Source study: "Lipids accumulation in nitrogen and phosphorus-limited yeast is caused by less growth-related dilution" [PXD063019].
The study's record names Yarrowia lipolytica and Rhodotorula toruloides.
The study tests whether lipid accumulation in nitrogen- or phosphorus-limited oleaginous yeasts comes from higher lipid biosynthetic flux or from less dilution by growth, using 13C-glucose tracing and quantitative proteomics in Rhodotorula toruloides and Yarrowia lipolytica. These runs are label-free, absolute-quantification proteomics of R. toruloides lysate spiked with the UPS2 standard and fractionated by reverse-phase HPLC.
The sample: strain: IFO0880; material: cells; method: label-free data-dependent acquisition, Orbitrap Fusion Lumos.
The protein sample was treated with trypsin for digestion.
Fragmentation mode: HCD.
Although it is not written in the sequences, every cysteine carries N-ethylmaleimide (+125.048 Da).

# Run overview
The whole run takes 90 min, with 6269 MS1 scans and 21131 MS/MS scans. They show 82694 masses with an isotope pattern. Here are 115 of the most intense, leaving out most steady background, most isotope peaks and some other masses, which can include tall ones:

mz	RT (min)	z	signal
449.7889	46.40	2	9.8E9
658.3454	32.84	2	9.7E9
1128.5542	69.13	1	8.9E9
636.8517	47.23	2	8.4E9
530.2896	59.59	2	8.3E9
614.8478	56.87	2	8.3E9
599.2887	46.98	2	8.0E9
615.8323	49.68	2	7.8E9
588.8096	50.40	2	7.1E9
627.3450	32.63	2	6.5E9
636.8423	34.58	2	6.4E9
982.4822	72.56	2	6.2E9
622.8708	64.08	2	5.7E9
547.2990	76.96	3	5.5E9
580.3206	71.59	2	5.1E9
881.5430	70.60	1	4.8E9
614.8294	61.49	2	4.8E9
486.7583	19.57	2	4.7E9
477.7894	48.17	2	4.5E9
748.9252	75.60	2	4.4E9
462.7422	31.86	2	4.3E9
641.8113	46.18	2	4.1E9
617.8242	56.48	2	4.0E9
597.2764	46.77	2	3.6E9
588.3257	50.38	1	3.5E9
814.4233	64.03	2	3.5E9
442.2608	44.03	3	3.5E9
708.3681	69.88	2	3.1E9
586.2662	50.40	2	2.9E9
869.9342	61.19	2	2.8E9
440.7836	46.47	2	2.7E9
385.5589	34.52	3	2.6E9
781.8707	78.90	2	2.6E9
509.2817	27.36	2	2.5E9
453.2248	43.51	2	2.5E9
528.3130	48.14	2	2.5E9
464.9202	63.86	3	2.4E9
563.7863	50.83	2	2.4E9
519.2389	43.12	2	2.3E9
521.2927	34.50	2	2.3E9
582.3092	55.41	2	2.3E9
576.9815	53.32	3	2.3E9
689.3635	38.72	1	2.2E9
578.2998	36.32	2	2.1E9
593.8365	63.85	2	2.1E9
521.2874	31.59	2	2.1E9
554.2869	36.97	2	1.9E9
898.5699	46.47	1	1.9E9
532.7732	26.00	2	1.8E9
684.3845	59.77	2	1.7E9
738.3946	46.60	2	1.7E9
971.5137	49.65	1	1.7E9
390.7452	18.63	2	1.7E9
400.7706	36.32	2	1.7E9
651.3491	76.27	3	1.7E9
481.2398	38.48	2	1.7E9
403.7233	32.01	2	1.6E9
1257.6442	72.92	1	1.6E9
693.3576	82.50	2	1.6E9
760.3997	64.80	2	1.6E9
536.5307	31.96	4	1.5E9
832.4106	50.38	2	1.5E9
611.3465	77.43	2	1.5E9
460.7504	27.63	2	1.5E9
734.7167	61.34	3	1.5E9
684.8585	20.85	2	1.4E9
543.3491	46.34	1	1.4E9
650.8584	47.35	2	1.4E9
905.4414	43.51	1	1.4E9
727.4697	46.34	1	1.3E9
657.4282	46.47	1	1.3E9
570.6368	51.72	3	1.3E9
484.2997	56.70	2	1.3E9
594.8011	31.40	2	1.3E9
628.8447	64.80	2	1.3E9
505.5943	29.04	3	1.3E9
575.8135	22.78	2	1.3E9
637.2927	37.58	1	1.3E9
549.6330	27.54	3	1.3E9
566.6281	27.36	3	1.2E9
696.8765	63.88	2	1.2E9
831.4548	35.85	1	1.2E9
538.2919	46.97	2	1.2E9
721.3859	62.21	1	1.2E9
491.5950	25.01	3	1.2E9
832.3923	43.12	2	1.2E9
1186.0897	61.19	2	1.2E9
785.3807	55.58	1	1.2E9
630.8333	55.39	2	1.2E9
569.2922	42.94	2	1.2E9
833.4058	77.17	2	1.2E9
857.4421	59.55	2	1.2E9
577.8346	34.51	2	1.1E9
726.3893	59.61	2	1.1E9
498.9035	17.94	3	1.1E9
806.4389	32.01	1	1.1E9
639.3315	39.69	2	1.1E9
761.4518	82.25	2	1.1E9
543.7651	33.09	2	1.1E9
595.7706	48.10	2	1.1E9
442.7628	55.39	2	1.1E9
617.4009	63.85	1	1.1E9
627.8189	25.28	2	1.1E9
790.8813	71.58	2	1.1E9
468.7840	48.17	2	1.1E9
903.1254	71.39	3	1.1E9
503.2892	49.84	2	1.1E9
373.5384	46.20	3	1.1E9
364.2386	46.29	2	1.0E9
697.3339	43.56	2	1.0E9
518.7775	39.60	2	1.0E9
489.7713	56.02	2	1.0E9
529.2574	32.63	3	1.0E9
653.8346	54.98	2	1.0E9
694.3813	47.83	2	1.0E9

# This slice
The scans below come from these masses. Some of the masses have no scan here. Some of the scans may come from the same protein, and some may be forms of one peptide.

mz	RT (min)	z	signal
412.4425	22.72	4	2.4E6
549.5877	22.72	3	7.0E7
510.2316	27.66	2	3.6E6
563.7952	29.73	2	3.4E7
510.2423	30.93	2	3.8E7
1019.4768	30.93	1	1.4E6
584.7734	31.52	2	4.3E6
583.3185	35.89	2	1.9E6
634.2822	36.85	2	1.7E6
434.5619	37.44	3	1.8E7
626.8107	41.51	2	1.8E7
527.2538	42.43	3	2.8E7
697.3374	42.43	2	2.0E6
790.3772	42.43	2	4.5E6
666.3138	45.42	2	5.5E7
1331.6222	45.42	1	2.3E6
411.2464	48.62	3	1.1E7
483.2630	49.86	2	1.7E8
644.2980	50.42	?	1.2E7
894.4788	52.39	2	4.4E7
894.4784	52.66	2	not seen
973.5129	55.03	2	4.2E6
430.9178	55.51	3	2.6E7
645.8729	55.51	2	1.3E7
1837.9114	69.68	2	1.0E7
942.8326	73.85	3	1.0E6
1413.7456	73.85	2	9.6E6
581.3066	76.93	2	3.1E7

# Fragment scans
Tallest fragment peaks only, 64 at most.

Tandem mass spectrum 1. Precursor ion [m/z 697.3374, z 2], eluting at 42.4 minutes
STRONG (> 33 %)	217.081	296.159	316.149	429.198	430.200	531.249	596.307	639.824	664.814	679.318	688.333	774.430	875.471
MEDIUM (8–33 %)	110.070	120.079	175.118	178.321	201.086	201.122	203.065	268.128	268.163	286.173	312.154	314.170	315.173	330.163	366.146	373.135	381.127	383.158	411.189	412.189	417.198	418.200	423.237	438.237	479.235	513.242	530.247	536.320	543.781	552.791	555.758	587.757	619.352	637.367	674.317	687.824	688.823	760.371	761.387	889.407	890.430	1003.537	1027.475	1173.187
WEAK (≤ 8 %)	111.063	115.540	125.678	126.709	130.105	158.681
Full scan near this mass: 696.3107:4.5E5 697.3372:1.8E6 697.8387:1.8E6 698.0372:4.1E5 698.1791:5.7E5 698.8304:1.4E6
Ion assignments: 175.118 is y1 | 423.237 is y3 | 536.320 is y4 | 637.367 is y5 | 774.430 is y6 | 875.471 is y7 | 438.237 is y7++ | 1003.537 is y8 | 552.791 is y9++ | 596.307 is y10++ | 639.824 is y11++ | 203.065 is b2 | 619.352 is y5-H2O | 543.781 is y9-H2O++ | 373.135 is b4-H2O | 688.333 is precursor-H2O++ | 688.823 is precursor-NH3++ | 110.070 is H immonium | 120.079 is F immonium
Top candidate: DSSTQTHTITFR
Certainty: near certain, 99%

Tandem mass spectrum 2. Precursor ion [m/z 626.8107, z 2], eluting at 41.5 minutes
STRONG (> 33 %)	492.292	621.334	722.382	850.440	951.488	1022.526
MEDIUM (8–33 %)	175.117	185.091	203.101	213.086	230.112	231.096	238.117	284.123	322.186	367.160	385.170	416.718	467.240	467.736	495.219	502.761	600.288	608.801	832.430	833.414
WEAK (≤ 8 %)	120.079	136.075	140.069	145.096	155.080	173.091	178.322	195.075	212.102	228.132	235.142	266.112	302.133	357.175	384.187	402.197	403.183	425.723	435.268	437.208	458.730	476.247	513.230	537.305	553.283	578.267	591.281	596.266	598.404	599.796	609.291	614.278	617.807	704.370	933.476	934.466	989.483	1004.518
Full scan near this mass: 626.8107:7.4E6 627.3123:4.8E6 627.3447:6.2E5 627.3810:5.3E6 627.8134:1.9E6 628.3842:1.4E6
Ion assignments: 175.117 is y1 | 322.186 is y2 | 435.268 is y3 | 492.292 is y4 | 621.334 is y5 | 722.382 is y6 | 850.440 is y7 | 425.723 is y7++ | 951.488 is y8 | 476.247 is y8++ | 1022.526 is y9 | 231.096 is b2 | 302.133 is b3 | 403.183 is b4 | 704.370 is y6-H2O | 832.430 is y7-H2O | 833.414 is y7-NH3 | 416.718 is y7-H2O++ | 933.476 is y8-H2O | 934.466 is y8-NH3 | 467.240 is y8-H2O++ | 467.736 is y8-NH3++ | 1004.518 is y9-H2O | 502.761 is y9-H2O++ | 553.283 is y10-H2O++ | 213.086 is b2-H2O | 284.123 is b3-H2O | 385.170 is b4-H2O | 513.230 is b5-H2O | 614.278 is b6-H2O | 203.101 is a2 | 617.807 is precursor-H2O++ | 145.096 is int. TA-CO | 155.080 is int. TA-H2O | 173.091 is int. TA | 212.102 is int. TQ-H2O | 230.112 is int. TQ | 402.197 is int. TATQ | 120.079 is F immonium
Top candidate: ETATQTEGIFR
Certainty: near certain, 99%

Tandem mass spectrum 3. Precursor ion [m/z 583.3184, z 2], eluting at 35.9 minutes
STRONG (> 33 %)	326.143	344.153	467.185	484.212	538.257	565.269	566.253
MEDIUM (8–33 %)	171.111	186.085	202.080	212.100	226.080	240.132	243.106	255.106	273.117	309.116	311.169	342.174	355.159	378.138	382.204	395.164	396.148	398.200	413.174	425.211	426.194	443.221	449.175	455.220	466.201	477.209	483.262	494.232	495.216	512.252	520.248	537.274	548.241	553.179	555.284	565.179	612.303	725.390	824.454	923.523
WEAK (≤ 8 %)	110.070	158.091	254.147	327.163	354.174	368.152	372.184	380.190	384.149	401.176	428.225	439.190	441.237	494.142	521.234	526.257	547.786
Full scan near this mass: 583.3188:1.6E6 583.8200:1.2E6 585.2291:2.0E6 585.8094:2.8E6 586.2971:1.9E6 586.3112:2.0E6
Ion assignments: 483.262 is y5 | 612.303 is y6 | 725.390 is y7 | 824.454 is y8 | 923.523 is y9 | 243.106 is b2 | 342.174 is b3 | 441.237 is b4 | 158.091 is y1-NH3 | 226.080 is b2-NH3
Top candidate: NQVVLEGGPPR
Certainty: very likely, 85%

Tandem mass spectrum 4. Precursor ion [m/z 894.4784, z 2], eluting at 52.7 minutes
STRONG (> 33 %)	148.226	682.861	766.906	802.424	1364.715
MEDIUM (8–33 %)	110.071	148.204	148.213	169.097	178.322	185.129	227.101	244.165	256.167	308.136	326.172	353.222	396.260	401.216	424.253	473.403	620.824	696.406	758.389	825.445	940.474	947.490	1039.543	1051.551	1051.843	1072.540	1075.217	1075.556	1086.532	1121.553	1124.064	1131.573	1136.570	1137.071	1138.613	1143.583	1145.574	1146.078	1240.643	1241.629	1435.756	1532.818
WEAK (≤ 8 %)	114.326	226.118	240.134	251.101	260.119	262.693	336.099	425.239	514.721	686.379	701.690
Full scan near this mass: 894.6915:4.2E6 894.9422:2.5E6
Ion assignments: 244.165 is y2 | 696.406 is y6 | 825.445 is y7 | 940.474 is y8 | 1039.543 is y9 | 1138.613 is y10 | 1364.715 is y12 | 682.861 is y12++ | 1435.756 is y13 | 1532.818 is y14 | 766.906 is y14++ | 802.424 is y15++ | 185.129 is b2 | 256.167 is b3 | 353.222 is b4 | 424.253 is b5 | 758.389 is y14-NH3++ | 396.260 is a5 | 169.097 is int. AP | 226.118 is int. PQ | 240.134 is int. AAP | 326.172 is int. PEV | 425.239 is int. PEVV
Top candidate: IAAPAPEVVDEPQVQPK
Certainty: near certain, 99%

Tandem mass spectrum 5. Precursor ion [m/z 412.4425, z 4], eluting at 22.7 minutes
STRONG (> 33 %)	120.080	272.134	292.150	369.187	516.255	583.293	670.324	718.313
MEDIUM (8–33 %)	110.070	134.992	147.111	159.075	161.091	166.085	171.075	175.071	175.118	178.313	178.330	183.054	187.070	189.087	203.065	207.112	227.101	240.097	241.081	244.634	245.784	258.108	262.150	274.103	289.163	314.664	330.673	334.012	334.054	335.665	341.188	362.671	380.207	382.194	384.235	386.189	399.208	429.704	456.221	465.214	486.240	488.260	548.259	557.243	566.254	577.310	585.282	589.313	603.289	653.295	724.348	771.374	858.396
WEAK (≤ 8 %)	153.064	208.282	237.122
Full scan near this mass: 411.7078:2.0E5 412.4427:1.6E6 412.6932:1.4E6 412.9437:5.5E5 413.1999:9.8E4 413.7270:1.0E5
Ion assignments: 175.118 is y1 | 262.150 is y2 | 399.208 is y3 | 486.240 is y4 | 583.293 is y5 | 292.150 is y5++ | 670.324 is y6 | 335.665 is y6++ | 771.374 is y7 | 386.189 is y7++ | 858.396 is y8 | 429.704 is y8++ | 566.254 is y11++ | 272.134 is b2 | 369.187 is b3 | 516.255 is b4 | 603.289 is b5 | 718.313 is b6 | 653.295 is y6-NH3 | 456.221 is y9-H2O++ | 557.243 is y11-H2O++ | 585.282 is b5-H2O | 341.188 is a3 | 488.260 is a4 | 159.075 is int. AS | 161.091 is int. ST-CO | 171.075 is int. ST-H2O | 175.071 is int. SD-CO | 187.070 is int. DA | 189.087 is int. ST | 203.065 is int. SD | 274.103 is int. SDA | 110.070 is H immonium | 120.080 is F immonium
Top candidate: RDPFSDASTSPSHSR
Certainty: near certain, 99%

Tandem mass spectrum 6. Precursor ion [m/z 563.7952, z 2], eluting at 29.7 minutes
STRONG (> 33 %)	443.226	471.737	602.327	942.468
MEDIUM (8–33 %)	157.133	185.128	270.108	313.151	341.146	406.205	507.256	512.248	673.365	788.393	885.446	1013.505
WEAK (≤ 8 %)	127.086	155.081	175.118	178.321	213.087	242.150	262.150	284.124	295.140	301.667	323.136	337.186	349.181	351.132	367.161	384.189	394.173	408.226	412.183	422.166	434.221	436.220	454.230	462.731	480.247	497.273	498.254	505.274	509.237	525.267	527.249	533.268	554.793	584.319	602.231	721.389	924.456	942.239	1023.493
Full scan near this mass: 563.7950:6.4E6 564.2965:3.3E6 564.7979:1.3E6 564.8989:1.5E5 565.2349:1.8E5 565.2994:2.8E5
Ion assignments: 175.118 is y1 | 262.150 is y2 | 349.181 is y3 | 406.205 is y4 | 505.274 is y5 | 602.327 is y6 | 301.667 is y6++ | 673.365 is y7 | 337.186 is y7++ | 788.393 is y8 | 885.446 is y9 | 443.226 is y9++ | 942.468 is y10 | 471.737 is y10++ | 1013.505 is y11 | 507.256 is y11++ | 185.128 is b2 | 242.150 is b3 | 454.230 is b5 | 525.267 is b6 | 721.389 is b8 | 584.319 is y6-H2O | 434.221 is y9-H2O++ | 924.456 is y10-H2O | 462.731 is y10-H2O++ | 498.254 is y11-H2O++ | 436.220 is b5-H2O | 157.133 is a2 | 497.273 is a6 | 554.793 is precursor-H2O++ | 127.086 is int. GP-CO | 155.081 is int. GP | 213.087 is int. PD | 270.108 is int. GPD | 284.124 is int. PDA | 341.146 is int. AGPD | 480.247 is int. PDAPV
Top candidate: LAGPDAPVGSSR
Certainty: near certain, 99%

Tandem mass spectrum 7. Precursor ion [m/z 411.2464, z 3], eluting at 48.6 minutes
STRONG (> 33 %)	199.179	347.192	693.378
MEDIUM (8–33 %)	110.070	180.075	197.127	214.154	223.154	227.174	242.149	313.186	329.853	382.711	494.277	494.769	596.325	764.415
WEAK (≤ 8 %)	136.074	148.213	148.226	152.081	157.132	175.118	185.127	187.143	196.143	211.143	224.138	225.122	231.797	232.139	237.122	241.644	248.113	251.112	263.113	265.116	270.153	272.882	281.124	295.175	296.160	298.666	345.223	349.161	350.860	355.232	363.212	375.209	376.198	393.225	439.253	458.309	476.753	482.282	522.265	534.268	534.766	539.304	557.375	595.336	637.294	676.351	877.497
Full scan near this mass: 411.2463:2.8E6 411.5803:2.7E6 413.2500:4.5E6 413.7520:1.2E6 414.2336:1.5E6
Ion assignments: none
Top candidate: unassigned

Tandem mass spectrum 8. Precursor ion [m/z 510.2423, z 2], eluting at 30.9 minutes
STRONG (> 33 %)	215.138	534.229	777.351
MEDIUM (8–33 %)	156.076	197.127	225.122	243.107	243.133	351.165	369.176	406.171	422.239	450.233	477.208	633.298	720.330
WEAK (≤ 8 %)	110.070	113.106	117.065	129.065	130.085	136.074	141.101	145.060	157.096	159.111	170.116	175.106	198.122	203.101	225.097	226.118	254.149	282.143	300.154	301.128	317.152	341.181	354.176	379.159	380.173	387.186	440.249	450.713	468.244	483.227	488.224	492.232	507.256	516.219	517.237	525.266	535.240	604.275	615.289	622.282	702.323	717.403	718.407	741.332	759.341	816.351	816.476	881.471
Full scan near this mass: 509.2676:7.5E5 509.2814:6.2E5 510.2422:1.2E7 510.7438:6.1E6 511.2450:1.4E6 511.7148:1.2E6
Ion assignments: 156.076 is y1 | 243.107 is y2 | 406.171 is y3 | 477.208 is y4 | 534.229 is y5 | 633.298 is y6 | 317.152 is y6++ | 720.330 is y7 | 777.351 is y8 | 243.133 is b2 | 300.154 is b3 | 387.186 is b4 | 225.097 is y2-H2O | 516.219 is y5-H2O | 615.289 is y6-H2O | 702.323 is y7-H2O | 759.341 is y8-H2O | 380.173 is y8-H2O++ | 225.122 is b2-H2O | 282.143 is b3-H2O | 369.176 is b4-H2O | 468.244 is b5-H2O | 525.266 is b6-H2O | 215.138 is a2 | 117.065 is int. GS-CO | 129.065 is int. GA | 145.060 is int. GS | 157.096 is int. VG | 379.159 is int. GAYS | 110.070 is H immonium | 136.074 is Y immonium
Top candidate: EIGSVGAYSH
Certainty: near certain, 99%

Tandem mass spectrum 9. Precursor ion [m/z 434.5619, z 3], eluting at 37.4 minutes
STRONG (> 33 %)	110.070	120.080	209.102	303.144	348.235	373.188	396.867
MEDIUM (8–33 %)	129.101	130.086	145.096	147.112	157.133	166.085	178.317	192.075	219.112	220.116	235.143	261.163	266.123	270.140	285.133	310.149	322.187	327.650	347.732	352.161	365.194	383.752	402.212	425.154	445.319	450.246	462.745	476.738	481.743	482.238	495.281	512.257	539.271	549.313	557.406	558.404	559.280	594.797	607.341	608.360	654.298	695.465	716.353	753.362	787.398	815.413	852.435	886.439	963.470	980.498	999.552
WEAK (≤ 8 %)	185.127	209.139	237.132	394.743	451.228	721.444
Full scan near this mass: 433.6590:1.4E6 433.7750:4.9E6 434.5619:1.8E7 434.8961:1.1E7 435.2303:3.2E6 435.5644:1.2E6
Ion assignments: 166.085 is y1 | 303.144 is y2 | 402.212 is y3 | 539.271 is y4 | 270.140 is y4++ | 654.298 is y5 | 327.650 is y5++ | 753.362 is y6 | 852.435 is y7 | 980.498 is y8 | 559.280 is y9++ | 373.188 is y9+++ | 594.797 is y10++ | 396.867 is y10+++ | 185.127 is b2 | 322.187 is b3 | 450.246 is b4 | 549.313 is b5 | 285.133 is y2-H2O | 963.470 is y8-NH3 | 481.743 is y8-H2O++ | 482.238 is y8-NH3++ | 157.133 is a2 | 209.102 is int. AH | 209.139 is int. HV-CO | 237.132 is int. HV | 266.123 is int. HQ | 352.161 is int. VDH | 365.194 is int. HQV | 451.228 is int. VVDH | 110.070 is H immonium | 120.080 is F immonium
Top candidate: IAHQVVDHVHF
Certainty: near certain, 99%

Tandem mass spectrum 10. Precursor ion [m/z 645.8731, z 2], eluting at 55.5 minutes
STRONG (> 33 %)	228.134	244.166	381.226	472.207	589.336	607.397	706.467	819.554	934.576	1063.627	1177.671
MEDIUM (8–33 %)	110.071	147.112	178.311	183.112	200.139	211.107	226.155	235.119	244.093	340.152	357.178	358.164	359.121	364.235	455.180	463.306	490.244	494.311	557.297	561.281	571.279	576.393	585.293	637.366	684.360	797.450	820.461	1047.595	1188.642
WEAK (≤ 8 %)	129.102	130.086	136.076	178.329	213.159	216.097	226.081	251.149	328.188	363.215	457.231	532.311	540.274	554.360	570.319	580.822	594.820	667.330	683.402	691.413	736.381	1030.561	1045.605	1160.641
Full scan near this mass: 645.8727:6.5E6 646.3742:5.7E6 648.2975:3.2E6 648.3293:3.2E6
Ion assignments: 147.112 is y1 | 244.166 is y2 | 381.226 is y3 | 494.311 is y4 | 607.397 is y5 | 706.467 is y6 | 819.554 is y7 | 934.576 is y8 | 1063.627 is y9 | 532.311 is y9++ | 1177.671 is y10 | 589.336 is y10++ | 228.134 is b2 | 357.178 is b3 | 472.207 is b4 | 585.293 is b5 | 684.360 is b6 | 797.450 is b7 | 1047.595 is b9 | 129.102 is y1-H2O | 130.086 is y1-NH3 | 226.155 is y2-H2O | 363.215 is y3-H2O | 1045.605 is y9-H2O | 1160.641 is y10-NH3 | 580.822 is y10-NH3++ | 211.107 is b2-NH3 | 340.152 is b3-NH3 | 455.180 is b4-NH3 | 667.330 is b6-NH3 | 1030.561 is b9-NH3 | 200.139 is a2 | 557.297 is a5 | 637.366 is precursor-NH3++ | 213.159 is int. LV | 226.081 is int. NE-H2O | 235.119 is int. HP | 244.093 is int. NE | 328.188 is int. DLV | 358.164 is int. EDL | 359.121 is int. NED | 364.235 is int. LLH | 457.231 is int. EDLV | 463.306 is int. VLLH | 110.071 is H immonium
Top candidate: INEDLVLLHPK
Certainty: near certain, 99%

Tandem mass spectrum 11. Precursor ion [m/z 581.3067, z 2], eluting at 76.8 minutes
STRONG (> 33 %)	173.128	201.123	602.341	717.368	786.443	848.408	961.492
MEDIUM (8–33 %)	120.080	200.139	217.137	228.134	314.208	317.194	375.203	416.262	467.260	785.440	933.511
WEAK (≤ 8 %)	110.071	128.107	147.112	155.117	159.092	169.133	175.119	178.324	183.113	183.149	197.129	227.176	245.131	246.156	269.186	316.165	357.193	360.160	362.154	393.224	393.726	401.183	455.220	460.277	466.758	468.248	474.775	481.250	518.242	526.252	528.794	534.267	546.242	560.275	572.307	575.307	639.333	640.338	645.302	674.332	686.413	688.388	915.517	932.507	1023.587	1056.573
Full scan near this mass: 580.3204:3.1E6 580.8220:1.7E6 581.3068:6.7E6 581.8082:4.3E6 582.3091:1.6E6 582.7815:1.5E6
Ion assignments: 175.119 is y1 | 246.156 is y2 | 317.194 is y3 | 416.262 is y4 | 602.341 is y5 | 717.368 is y6 | 848.408 is y7 | 961.492 is y8 | 481.250 is y8++ | 201.123 is b2 | 314.208 is b3 | 560.275 is b5 | 1056.573 is y9-H2O | 183.113 is b2-H2O | 173.128 is a2 | 572.307 is precursor-H2O++ | 217.137 is int. LM-CO | 227.176 is int. IL | 245.131 is int. LM | 357.193 is int. WVA | 360.160 is int. LMD | 401.183 is int. DWV | 546.242 is int. LMDW | 159.092 is W immonium
Top candidate: SILMDWVAAR
Certainty: near certain, 99%

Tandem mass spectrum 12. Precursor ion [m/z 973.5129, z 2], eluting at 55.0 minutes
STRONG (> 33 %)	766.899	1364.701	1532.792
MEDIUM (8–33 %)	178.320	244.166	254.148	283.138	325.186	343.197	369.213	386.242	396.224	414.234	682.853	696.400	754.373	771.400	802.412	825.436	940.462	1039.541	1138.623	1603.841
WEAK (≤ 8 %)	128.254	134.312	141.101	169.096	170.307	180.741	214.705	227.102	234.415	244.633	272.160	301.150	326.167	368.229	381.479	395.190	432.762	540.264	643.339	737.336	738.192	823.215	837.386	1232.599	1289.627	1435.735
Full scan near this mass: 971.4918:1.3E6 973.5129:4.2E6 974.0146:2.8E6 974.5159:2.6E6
Compared with scan 4, this peptide measures about 158.07 Da heavier. Recurring here: that scan's y9, y10, y12, y12++, y13, y14, y14++ and y15++. Moved by the same mass: that scan's b2 to 343.197 (b4 here), b3 to 414.234 (b5 here).
Ion assignments: 244.166 is y2 | 696.400 is y6 | 825.436 is y7 | 940.462 is y8 | 1039.541 is y9 | 1138.623 is y10 | 1364.701 is y12 | 682.853 is y12++ | 1435.735 is y13 | 1532.792 is y14 | 766.899 is y14++ | 1603.841 is y15 | 802.412 is y15++ | 272.160 is b3 | 343.197 is b4 | 414.234 is b5 | 254.148 is b3-H2O | 325.186 is b4-H2O | 396.224 is b5-H2O | 1232.599 is b13-H2O | 141.101 is int. AP-CO | 169.096 is int. AP | 227.102 is int. PE | 395.190 is int. PAPE | 540.264 is int. PEVVD
Top candidate: ASIAAPAPEVVDEPQVQPK
Certainty: near certain, 99%

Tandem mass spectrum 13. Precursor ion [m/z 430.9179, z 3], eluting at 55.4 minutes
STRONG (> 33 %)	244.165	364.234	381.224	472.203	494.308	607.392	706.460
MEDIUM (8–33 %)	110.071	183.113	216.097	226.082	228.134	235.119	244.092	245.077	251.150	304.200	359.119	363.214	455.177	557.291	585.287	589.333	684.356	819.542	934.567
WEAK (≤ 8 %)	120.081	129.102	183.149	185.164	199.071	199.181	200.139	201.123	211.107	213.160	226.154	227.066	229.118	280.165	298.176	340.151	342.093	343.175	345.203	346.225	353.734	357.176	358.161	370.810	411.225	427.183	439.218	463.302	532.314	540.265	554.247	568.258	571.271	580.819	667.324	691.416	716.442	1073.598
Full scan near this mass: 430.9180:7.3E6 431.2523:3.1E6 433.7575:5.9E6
The same neutral mass as scan 10, in a different charge state and at about the same time. Recurring here: that scan's y3, y4, y5, y6, y7, y8, y9++ and y10++.
Ion assignments: 244.165 is y2 | 381.224 is y3 | 494.308 is y4 | 607.392 is y5 | 304.200 is y5++ | 706.460 is y6 | 353.734 is y6++ | 819.542 is y7 | 934.567 is y8 | 532.314 is y9++ | 589.333 is y10++ | 228.134 is b2 | 357.176 is b3 | 472.203 is b4 | 585.287 is b5 | 684.356 is b6 | 129.102 is y1-H2O | 226.154 is y2-H2O | 363.214 is y3-H2O | 580.819 is y10-NH3++ | 211.107 is b2-NH3 | 340.151 is b3-NH3 | 455.177 is b4-NH3 | 568.258 is b5-NH3 | 667.324 is b6-NH3 | 200.139 is a2 | 557.291 is a5 | 185.164 is int. LV-CO | 201.123 is int. DL-CO | 213.160 is int. LV | 216.097 is int. NE-CO | 226.082 is int. NE-H2O | 227.066 is int. ED-H2O | 229.118 is int. DL | 235.119 is int. HP | 244.092 is int. NE | 245.077 is int. ED | 251.150 is int. LH | 358.161 is int. EDL | 359.119 is int. NED | 364.234 is int. LLH | 463.302 is int. VLLH | 110.071 is H immonium
Top candidate: INEDLVLLHPK
Certainty: near certain, 99%

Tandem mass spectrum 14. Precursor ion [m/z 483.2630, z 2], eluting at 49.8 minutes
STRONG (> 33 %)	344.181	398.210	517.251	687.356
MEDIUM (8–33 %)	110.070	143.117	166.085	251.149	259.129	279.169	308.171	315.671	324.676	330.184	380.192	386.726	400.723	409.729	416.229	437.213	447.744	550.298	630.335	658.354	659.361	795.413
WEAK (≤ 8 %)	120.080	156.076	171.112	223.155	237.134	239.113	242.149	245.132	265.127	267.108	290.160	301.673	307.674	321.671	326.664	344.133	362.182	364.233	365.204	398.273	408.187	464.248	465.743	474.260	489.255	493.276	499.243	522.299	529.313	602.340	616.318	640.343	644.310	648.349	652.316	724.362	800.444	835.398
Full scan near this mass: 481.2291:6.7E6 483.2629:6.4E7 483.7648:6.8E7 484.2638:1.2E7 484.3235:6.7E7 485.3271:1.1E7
Ion assignments: 166.085 is y1 | 279.169 is y2 | 416.229 is y3 | 529.313 is y4 | 658.354 is y5 | 795.413 is y6 | 398.210 is y6++ | 447.744 is y7++ | 171.112 is b2 | 308.171 is b3 | 437.213 is b4 | 550.298 is b5 | 687.356 is b6 | 344.181 is b6++ | 800.444 is b7 | 400.723 is b7++ | 640.343 is y5-H2O | 290.160 is b3-H2O | 143.117 is a2 | 522.299 is a5 | 659.361 is a6 | 474.260 is precursor-H2O++ | 223.155 is int. IH-CO | 237.134 is int. VH | 239.113 is int. HE-CO | 251.149 is int. IH | 267.108 is int. HE | 362.182 is int. HEI-H2O | 364.233 is int. IHI | 380.192 is int. HEI | 493.276 is int. EIHI | 517.251 is int. HEIH | 110.070 is H immonium | 120.080 is F immonium
Top candidate: AVHEIHIF
Certainty: near certain, 99%

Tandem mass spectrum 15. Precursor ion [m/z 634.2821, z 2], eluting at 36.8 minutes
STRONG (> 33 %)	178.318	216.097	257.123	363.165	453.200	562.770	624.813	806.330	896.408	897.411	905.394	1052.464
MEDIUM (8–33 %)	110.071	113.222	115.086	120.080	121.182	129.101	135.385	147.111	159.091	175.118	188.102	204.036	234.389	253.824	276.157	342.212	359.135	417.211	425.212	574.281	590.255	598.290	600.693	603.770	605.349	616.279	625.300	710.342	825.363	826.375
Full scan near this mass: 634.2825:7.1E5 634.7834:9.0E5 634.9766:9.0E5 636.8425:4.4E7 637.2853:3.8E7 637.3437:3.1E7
Ion assignments: 453.200 is y4 | 590.255 is y5 | 806.330 is y7 | 905.394 is y8 | 1052.464 is y9 | 216.097 is b2 | 363.165 is b3 | 188.102 is a2 | 110.071 is H immonium | 120.080 is F immonium
Top candidate: TNFVSEHPSSY
Certainty: near certain, 99%

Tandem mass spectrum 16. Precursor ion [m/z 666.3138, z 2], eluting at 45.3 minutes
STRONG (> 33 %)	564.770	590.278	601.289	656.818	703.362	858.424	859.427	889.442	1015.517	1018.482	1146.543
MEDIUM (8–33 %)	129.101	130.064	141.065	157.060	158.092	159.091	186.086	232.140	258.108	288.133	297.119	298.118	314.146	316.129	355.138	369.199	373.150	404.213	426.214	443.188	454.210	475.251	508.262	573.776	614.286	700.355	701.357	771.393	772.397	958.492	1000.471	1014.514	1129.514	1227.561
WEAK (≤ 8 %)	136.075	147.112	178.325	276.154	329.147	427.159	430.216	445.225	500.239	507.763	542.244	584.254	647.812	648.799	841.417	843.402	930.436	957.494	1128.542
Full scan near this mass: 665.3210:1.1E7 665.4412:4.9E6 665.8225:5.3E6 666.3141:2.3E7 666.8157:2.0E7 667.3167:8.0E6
Ion assignments: 147.112 is y1 | 276.154 is y2 | 404.213 is y4 | 475.251 is y5 | 590.278 is y6 | 703.362 is y7 | 889.442 is y8 | 445.225 is y8++ | 1018.482 is y9 | 1146.543 is y10 | 573.776 is y10++ | 186.086 is b2 | 314.146 is b3 | 443.188 is b4 | 129.101 is y1-H2O | 1000.471 is y9-H2O | 1128.542 is y10-H2O | 1129.514 is y10-NH3 | 564.770 is y10-H2O++ | 297.119 is b3-NH3 | 158.092 is a2 | 258.108 is int. QE | 288.133 is int. EW-CO | 298.118 is int. EW-H2O | 316.129 is int. EW | 329.147 is int. AQE | 159.091 is W immonium
Top candidate: NAQEWLDAGAEK
Certainty: near certain, 99%

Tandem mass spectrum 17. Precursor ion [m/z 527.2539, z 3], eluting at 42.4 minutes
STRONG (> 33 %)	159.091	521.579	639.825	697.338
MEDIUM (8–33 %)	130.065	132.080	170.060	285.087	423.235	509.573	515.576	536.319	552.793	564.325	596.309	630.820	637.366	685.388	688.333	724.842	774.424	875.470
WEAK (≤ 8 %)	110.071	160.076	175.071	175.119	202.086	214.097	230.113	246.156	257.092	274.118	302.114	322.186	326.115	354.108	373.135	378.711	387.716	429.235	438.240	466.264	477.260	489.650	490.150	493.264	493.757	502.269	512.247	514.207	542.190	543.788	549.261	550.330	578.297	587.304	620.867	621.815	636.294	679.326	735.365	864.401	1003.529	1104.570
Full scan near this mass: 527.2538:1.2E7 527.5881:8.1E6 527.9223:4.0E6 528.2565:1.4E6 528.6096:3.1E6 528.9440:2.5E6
Relative to scan 1, this peptide measures about 186.08 Da heavier. The two peak together, so the shorter may have broken off the longer in the ion source. Recurring here: that scan's y5, y6, y7, y7++, y8, y9++, y10++ and y11++.
Ion assignments: 175.119 is y1 | 322.186 is y2 | 423.235 is y3 | 536.319 is y4 | 637.366 is y5 | 774.424 is y6 | 387.716 is y6++ | 875.470 is y7 | 438.240 is y7++ | 1003.529 is y8 | 502.269 is y8++ | 1104.570 is y9 | 552.793 is y9++ | 596.309 is y10++ | 639.825 is y11++ | 697.338 is y12++ | 302.114 is b2 | 378.711 is y6-H2O++ | 429.235 is y7-H2O++ | 493.264 is y8-H2O++ | 493.757 is y8-NH3++ | 543.788 is y9-H2O++ | 587.304 is y10-H2O++ | 630.820 is y11-H2O++ | 688.333 is y12-H2O++ | 514.207 is b9-NH3++ | 274.118 is a2 | 521.579 is precursor-NH3+++ | 175.071 is int. SS | 230.113 is int. TQ | 110.071 is H immonium | 159.091 is W immonium
Top candidate: WDSSTQTHTITFR
Certainty: near certain, 99%

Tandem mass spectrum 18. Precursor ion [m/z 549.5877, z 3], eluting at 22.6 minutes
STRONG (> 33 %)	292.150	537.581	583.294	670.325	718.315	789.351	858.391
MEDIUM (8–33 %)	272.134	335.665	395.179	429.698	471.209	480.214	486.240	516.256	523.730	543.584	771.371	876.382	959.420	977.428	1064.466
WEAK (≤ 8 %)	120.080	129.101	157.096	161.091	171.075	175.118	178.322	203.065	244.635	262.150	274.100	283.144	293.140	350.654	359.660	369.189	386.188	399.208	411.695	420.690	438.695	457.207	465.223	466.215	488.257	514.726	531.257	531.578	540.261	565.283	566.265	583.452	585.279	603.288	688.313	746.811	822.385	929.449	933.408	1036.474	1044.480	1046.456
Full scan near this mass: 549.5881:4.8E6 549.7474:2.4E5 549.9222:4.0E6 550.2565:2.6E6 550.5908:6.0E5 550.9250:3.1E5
The same neutral mass as scan 5, at another charge and at about the same time. Shared peaks include scan 5's y3, y4, y5, y5++, y6, y6++, y7 and y7++.
Ion assignments: 175.118 is y1 | 262.150 is y2 | 399.208 is y3 | 486.240 is y4 | 583.294 is y5 | 292.150 is y5++ | 670.325 is y6 | 335.665 is y6++ | 771.371 is y7 | 386.188 is y7++ | 929.449 is y9 | 465.223 is y9++ | 1044.480 is y10 | 688.313 is y13++ | 272.134 is b2 | 369.189 is b3 | 516.256 is b4 | 603.288 is b5 | 718.315 is b6 | 359.660 is b6++ | 789.351 is b7 | 395.179 is b7++ | 876.382 is b8 | 438.695 is b8++ | 977.428 is b9 | 1064.466 is b10 | 565.283 is y5-H2O | 283.144 is y5-H2O++ | 585.279 is b5-H2O | 293.140 is b5-H2O++ | 350.654 is b6-H2O++ | 959.420 is b9-H2O | 480.214 is b9-H2O++ | 1046.456 is b10-H2O | 523.730 is b10-H2O++ | 488.257 is a4 | 543.584 is precursor-H2O+++ | 203.065 is int. SD | 274.100 is int. SDA | 120.080 is F immonium
Top candidate: RDPFSDASTSPSHSR
Certainty: near certain, 99%

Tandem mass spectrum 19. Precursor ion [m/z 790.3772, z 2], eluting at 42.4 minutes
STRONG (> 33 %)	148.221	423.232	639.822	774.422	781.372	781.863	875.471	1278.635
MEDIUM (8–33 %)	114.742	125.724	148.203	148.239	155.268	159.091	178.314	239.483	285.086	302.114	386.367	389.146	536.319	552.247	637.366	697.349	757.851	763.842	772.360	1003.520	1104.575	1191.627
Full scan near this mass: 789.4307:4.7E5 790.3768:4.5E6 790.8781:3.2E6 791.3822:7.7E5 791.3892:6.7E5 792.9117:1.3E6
The same neutral mass as scan 17, at another charge and at about the same time. The peaks in common include that scan's y4, y5, y6, y7, y8, y9, y11++ and y12++.
Ion assignments: 423.232 is y3 | 536.319 is y4 | 637.366 is y5 | 774.422 is y6 | 875.471 is y7 | 1003.520 is y8 | 1104.575 is y9 | 1191.627 is y10 | 1278.635 is y11 | 639.822 is y11++ | 697.349 is y12++ | 302.114 is b2 | 389.146 is b3 | 781.372 is precursor-H2O++ | 781.863 is precursor-NH3++ | 159.091 is W immonium
Top candidate: WDSSTQTHTITFR
Certainty: near certain, 99%

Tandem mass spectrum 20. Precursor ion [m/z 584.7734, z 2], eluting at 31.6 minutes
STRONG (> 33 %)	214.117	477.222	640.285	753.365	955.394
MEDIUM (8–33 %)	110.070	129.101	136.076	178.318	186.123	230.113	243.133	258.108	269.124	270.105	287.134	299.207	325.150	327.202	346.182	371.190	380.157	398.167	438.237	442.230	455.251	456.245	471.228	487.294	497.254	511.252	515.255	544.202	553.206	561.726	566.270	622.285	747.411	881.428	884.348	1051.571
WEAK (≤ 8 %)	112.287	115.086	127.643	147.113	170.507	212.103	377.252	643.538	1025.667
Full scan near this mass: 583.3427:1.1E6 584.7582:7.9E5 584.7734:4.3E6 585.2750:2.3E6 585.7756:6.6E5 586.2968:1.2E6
Ion assignments: 346.182 is y3 | 477.222 is y4 | 640.285 is y5 | 753.365 is y6 | 881.428 is y7 | 270.105 is b3-H2O | 398.167 is b4-H2O | 511.252 is b5-H2O | 269.124 is int. GTQ-H2O | 287.134 is int. GTQ | 136.076 is Y immonium
Top candidate: EGTQLYMNGR
Certainty: near certain, 98%

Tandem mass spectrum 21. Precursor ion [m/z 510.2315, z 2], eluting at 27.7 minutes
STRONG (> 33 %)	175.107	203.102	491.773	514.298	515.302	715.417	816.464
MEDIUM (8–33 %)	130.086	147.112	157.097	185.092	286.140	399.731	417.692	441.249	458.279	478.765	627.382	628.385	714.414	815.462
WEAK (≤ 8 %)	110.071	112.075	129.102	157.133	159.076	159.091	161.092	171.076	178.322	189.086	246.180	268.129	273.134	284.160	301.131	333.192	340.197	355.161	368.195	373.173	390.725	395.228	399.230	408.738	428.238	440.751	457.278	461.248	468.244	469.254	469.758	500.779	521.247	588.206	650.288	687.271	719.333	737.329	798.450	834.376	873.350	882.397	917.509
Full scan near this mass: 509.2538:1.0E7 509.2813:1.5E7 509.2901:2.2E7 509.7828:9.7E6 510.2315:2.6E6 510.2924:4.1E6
Ion assignments: 147.112 is y1 | 333.192 is y2 | 719.333 is y6 | 882.397 is y7 | 301.131 is b2 | 588.206 is b5 | 687.271 is b6 | 873.350 is b7 | 129.102 is y1-H2O | 130.086 is y1-NH3 | 273.134 is a2 | 110.071 is H immonium | 159.091 is W immonium
Top candidate: HYDGDVWK
Certainty: likely, 65%
Looks chimeric with: TTTSLGPNVK, charge 2, m/z 509.28; its peaks: 203.102 is b2 | 246.180 is y2 | 457.278 is y4 | 514.298 is y5 | 627.382 is y6 | 714.414 is y7 | 815.462 is y8

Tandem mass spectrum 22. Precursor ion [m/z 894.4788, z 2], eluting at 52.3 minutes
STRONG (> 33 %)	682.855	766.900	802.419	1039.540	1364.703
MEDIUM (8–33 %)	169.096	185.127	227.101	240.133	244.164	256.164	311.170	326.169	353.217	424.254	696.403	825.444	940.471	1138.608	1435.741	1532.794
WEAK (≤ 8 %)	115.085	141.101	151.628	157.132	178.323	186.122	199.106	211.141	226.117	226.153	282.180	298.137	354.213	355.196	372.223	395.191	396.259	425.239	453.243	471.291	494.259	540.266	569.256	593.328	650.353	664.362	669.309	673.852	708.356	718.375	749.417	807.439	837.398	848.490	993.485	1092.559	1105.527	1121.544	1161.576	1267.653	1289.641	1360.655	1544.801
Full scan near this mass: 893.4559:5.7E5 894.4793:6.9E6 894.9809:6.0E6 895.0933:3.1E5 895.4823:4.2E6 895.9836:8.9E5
The same precursor as scan 4 and at about the same time. Shared peaks include scan 4's y9, y10, y12, y12++, y13, y14, y14++ and y15++.
Ion assignments: 244.164 is y2 | 372.223 is y3 | 471.291 is y4 | 696.403 is y6 | 825.444 is y7 | 940.471 is y8 | 1039.540 is y9 | 1138.608 is y10 | 1267.653 is y11 | 1364.703 is y12 | 682.855 is y12++ | 1435.741 is y13 | 718.375 is y13++ | 1532.794 is y14 | 766.900 is y14++ | 802.419 is y15++ | 185.127 is b2 | 256.164 is b3 | 353.217 is b4 | 424.254 is b5 | 650.353 is b7 | 749.417 is b8 | 848.490 is b9 | 1092.559 is b11 | 1544.801 is b15 | 226.153 is y2-H2O | 354.213 is y3-H2O | 355.196 is y3-NH3 | 807.439 is y7-H2O | 673.852 is y12-H2O++ | 157.132 is a2 | 396.259 is a5 | 141.101 is int. AP-CO | 169.096 is int. AP | 199.106 is int. PE-CO | 226.117 is int. PQ | 227.101 is int. PE | 240.133 is int. AAP | 298.137 is int. APE | 311.170 is int. AAPA | 326.169 is int. PEV | 395.191 is int. PAPE | 425.239 is int. PEVV | 453.243 is int. PQVQ | 494.259 is int. PAPEV | 540.266 is int. PEVVD | 593.328 is int. PAPEVV | 669.309 is int. PEVVDE
Top candidate: IAAPAPEVVDEPQVQPK
Certainty: near certain, 99%

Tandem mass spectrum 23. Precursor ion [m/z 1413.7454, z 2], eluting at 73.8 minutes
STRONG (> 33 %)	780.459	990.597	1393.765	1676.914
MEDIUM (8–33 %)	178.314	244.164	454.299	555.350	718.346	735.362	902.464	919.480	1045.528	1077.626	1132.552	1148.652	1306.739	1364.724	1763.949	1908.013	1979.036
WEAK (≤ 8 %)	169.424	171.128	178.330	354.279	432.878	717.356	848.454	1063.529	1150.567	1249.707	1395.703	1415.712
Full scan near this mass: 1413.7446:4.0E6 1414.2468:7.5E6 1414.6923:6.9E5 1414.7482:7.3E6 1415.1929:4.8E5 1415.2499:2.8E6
Ion assignments: 244.164 is y2 | 454.299 is y4 | 555.350 is y5 | 780.459 is y8 | 990.597 is y10 | 1077.626 is y11 | 1148.652 is y12 | 1249.707 is y13 | 1306.739 is y14 | 1393.765 is y15 | 1676.914 is y18 | 1763.949 is y19 | 1908.013 is y21 | 1979.036 is y22 | 735.362 is b7 | 848.454 is b8 | 919.480 is b9 | 1063.529 is b11 | 1150.567 is b12 | 717.356 is b7-H2O | 718.346 is b7-NH3 | 902.464 is b9-NH3 | 1045.528 is b11-H2O | 1132.552 is b12-H2O | 1415.712 is b15-H2O
Top candidate: FLSTTNALAGSSPSVSGTASPIPGATPLPK
Certainty: near certain, 99%

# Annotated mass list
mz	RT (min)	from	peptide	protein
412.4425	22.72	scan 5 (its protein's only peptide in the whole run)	RDPFSDASTSPSHSR	Pal1 cell morphology family protein (A0A2T0AFR7) (rests on one peptide)
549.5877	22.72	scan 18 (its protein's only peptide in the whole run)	RDPFSDASTSPSHSR	Pal1 cell morphology family protein (A0A2T0AFR7) (rests on one peptide)
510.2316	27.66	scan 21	HYDGDVWK (uncertain)	Beta-lactamase/transpeptidase-like protein (A0A2T0AE53), if the peptide is right
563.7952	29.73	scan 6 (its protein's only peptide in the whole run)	LAGPDAPVGSSR	Phosphatidylinositol-glycan biosynthesis class S protein-domain containing protein (A0A0K3CAQ4) (rests on one peptide)
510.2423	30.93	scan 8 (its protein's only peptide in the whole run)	EIGSVGAYSH	Glutamate pyruvate transaminase (A0A0K3CM97) (rests on one peptide)
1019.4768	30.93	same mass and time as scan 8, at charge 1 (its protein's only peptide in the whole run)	EIGSVGAYSH	Glutamate pyruvate transaminase (A0A0K3CM97) (rests on one peptide)
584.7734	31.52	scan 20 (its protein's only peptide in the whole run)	EGTQLYMNGR	Proteophosphoglycan 5 (A0A2T0A2B0) (rests on one peptide)
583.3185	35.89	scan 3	NQVVLEGGPPR	Beta-lactamase/transpeptidase-like protein (A0A2T0AE53)
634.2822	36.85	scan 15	TNFVSEHPSSY	1-(5-phosphoribosyl)-5-[(5-phosphoribosylamino)methylideneamino] imidazole-4-carboxamide isomerase (A0A0K3CRL4)
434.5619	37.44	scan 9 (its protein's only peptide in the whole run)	IAHQVVDHVHF	Adenosine 5'-monophosphoramidase HNT1 (A0A511KJW9) (rests on one peptide)
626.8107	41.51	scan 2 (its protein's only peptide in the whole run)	ETATQTEGIFR	RHTO0S01e16578g1_1 (A0A061AF50) (rests on one peptide)
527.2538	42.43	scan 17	WDSSTQTHTITFR	Monooxygenase (A0A2T0A2H6)
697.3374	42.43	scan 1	DSSTQTHTITFR	Monooxygenase (A0A2T0A2H6)
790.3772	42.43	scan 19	WDSSTQTHTITFR	Monooxygenase (A0A2T0A2H6)
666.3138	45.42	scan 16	NAQEWLDAGAEK	1-(5-phosphoribosyl)-5-[(5-phosphoribosylamino)methylideneamino] imidazole-4-carboxamide isomerase (A0A0K3CRL4)
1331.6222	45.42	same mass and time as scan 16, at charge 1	NAQEWLDAGAEK	1-(5-phosphoribosyl)-5-[(5-phosphoribosylamino)methylideneamino] imidazole-4-carboxamide isomerase (A0A0K3CRL4)
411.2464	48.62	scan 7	not assigned	-
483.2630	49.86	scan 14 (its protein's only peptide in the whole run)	AVHEIHIF	BY PROTMAP: gi|342319693|gb|EGU11640.1| Zinc transporter 1 [Rhodotorula glutinis ATCC 204091] (A0A0K3CRL3) (rests on one peptide)
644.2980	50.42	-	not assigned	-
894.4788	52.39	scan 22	IAAPAPEVVDEPQVQPK	Eukaryotic translation initiation factor 3 subunit H (A0A0K3C769)
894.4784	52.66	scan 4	IAAPAPEVVDEPQVQPK	Eukaryotic translation initiation factor 3 subunit H (A0A0K3C769)
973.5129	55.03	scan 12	ASIAAPAPEVVDEPQVQPK	Eukaryotic translation initiation factor 3 subunit H (A0A0K3C769)
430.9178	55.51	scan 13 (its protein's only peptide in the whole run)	INEDLVLLHPK	Uncharacterized protein (A0A2T0AGV3) (rests on one peptide)
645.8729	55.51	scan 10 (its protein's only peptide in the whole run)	INEDLVLLHPK	Uncharacterized protein (A0A2T0AGV3) (rests on one peptide)
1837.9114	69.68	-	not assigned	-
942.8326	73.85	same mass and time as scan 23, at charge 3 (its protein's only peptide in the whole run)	FLSTTNALAGSSPSVSGTASPIPGATPLPK	WD40-repeat-containing domain protein (A0A2T0ACB2) (rests on one peptide)
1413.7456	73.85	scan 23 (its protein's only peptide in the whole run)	FLSTTNALAGSSPSVSGTASPIPGATPLPK	WD40-repeat-containing domain protein (A0A2T0ACB2) (rests on one peptide)
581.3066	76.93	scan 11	SILMDWVAAR	Monooxygenase (A0A2T0A2H6)

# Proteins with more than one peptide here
- Scans 1, 11, 17 and 19: 3 peptides of Monooxygenase (AAT19DRAFT_9553, A0A2T0A2H6). These scans cover residues 113-125 and 524-533 of its 575 residues.
- Scans 4, 12 and 22: 2 peptides of Eukaryotic translation initiation factor 3 subunit H (FGENESH: predicted gene_1.383, A0A0K3C769). These scans cover residues 8-26 of its 445 residues.
- Scans 15 and 16: 2 peptides of 1-(5-phosphoribosyl)-5-[(5-phosphoribosylamino)methylideneamino] imidazole-4-carboxamide isomerase (FGENESH: predicted gene_17.61, A0A0K3CRL4). These scans cover residues 31-41 and 88-99 of its 256 residues.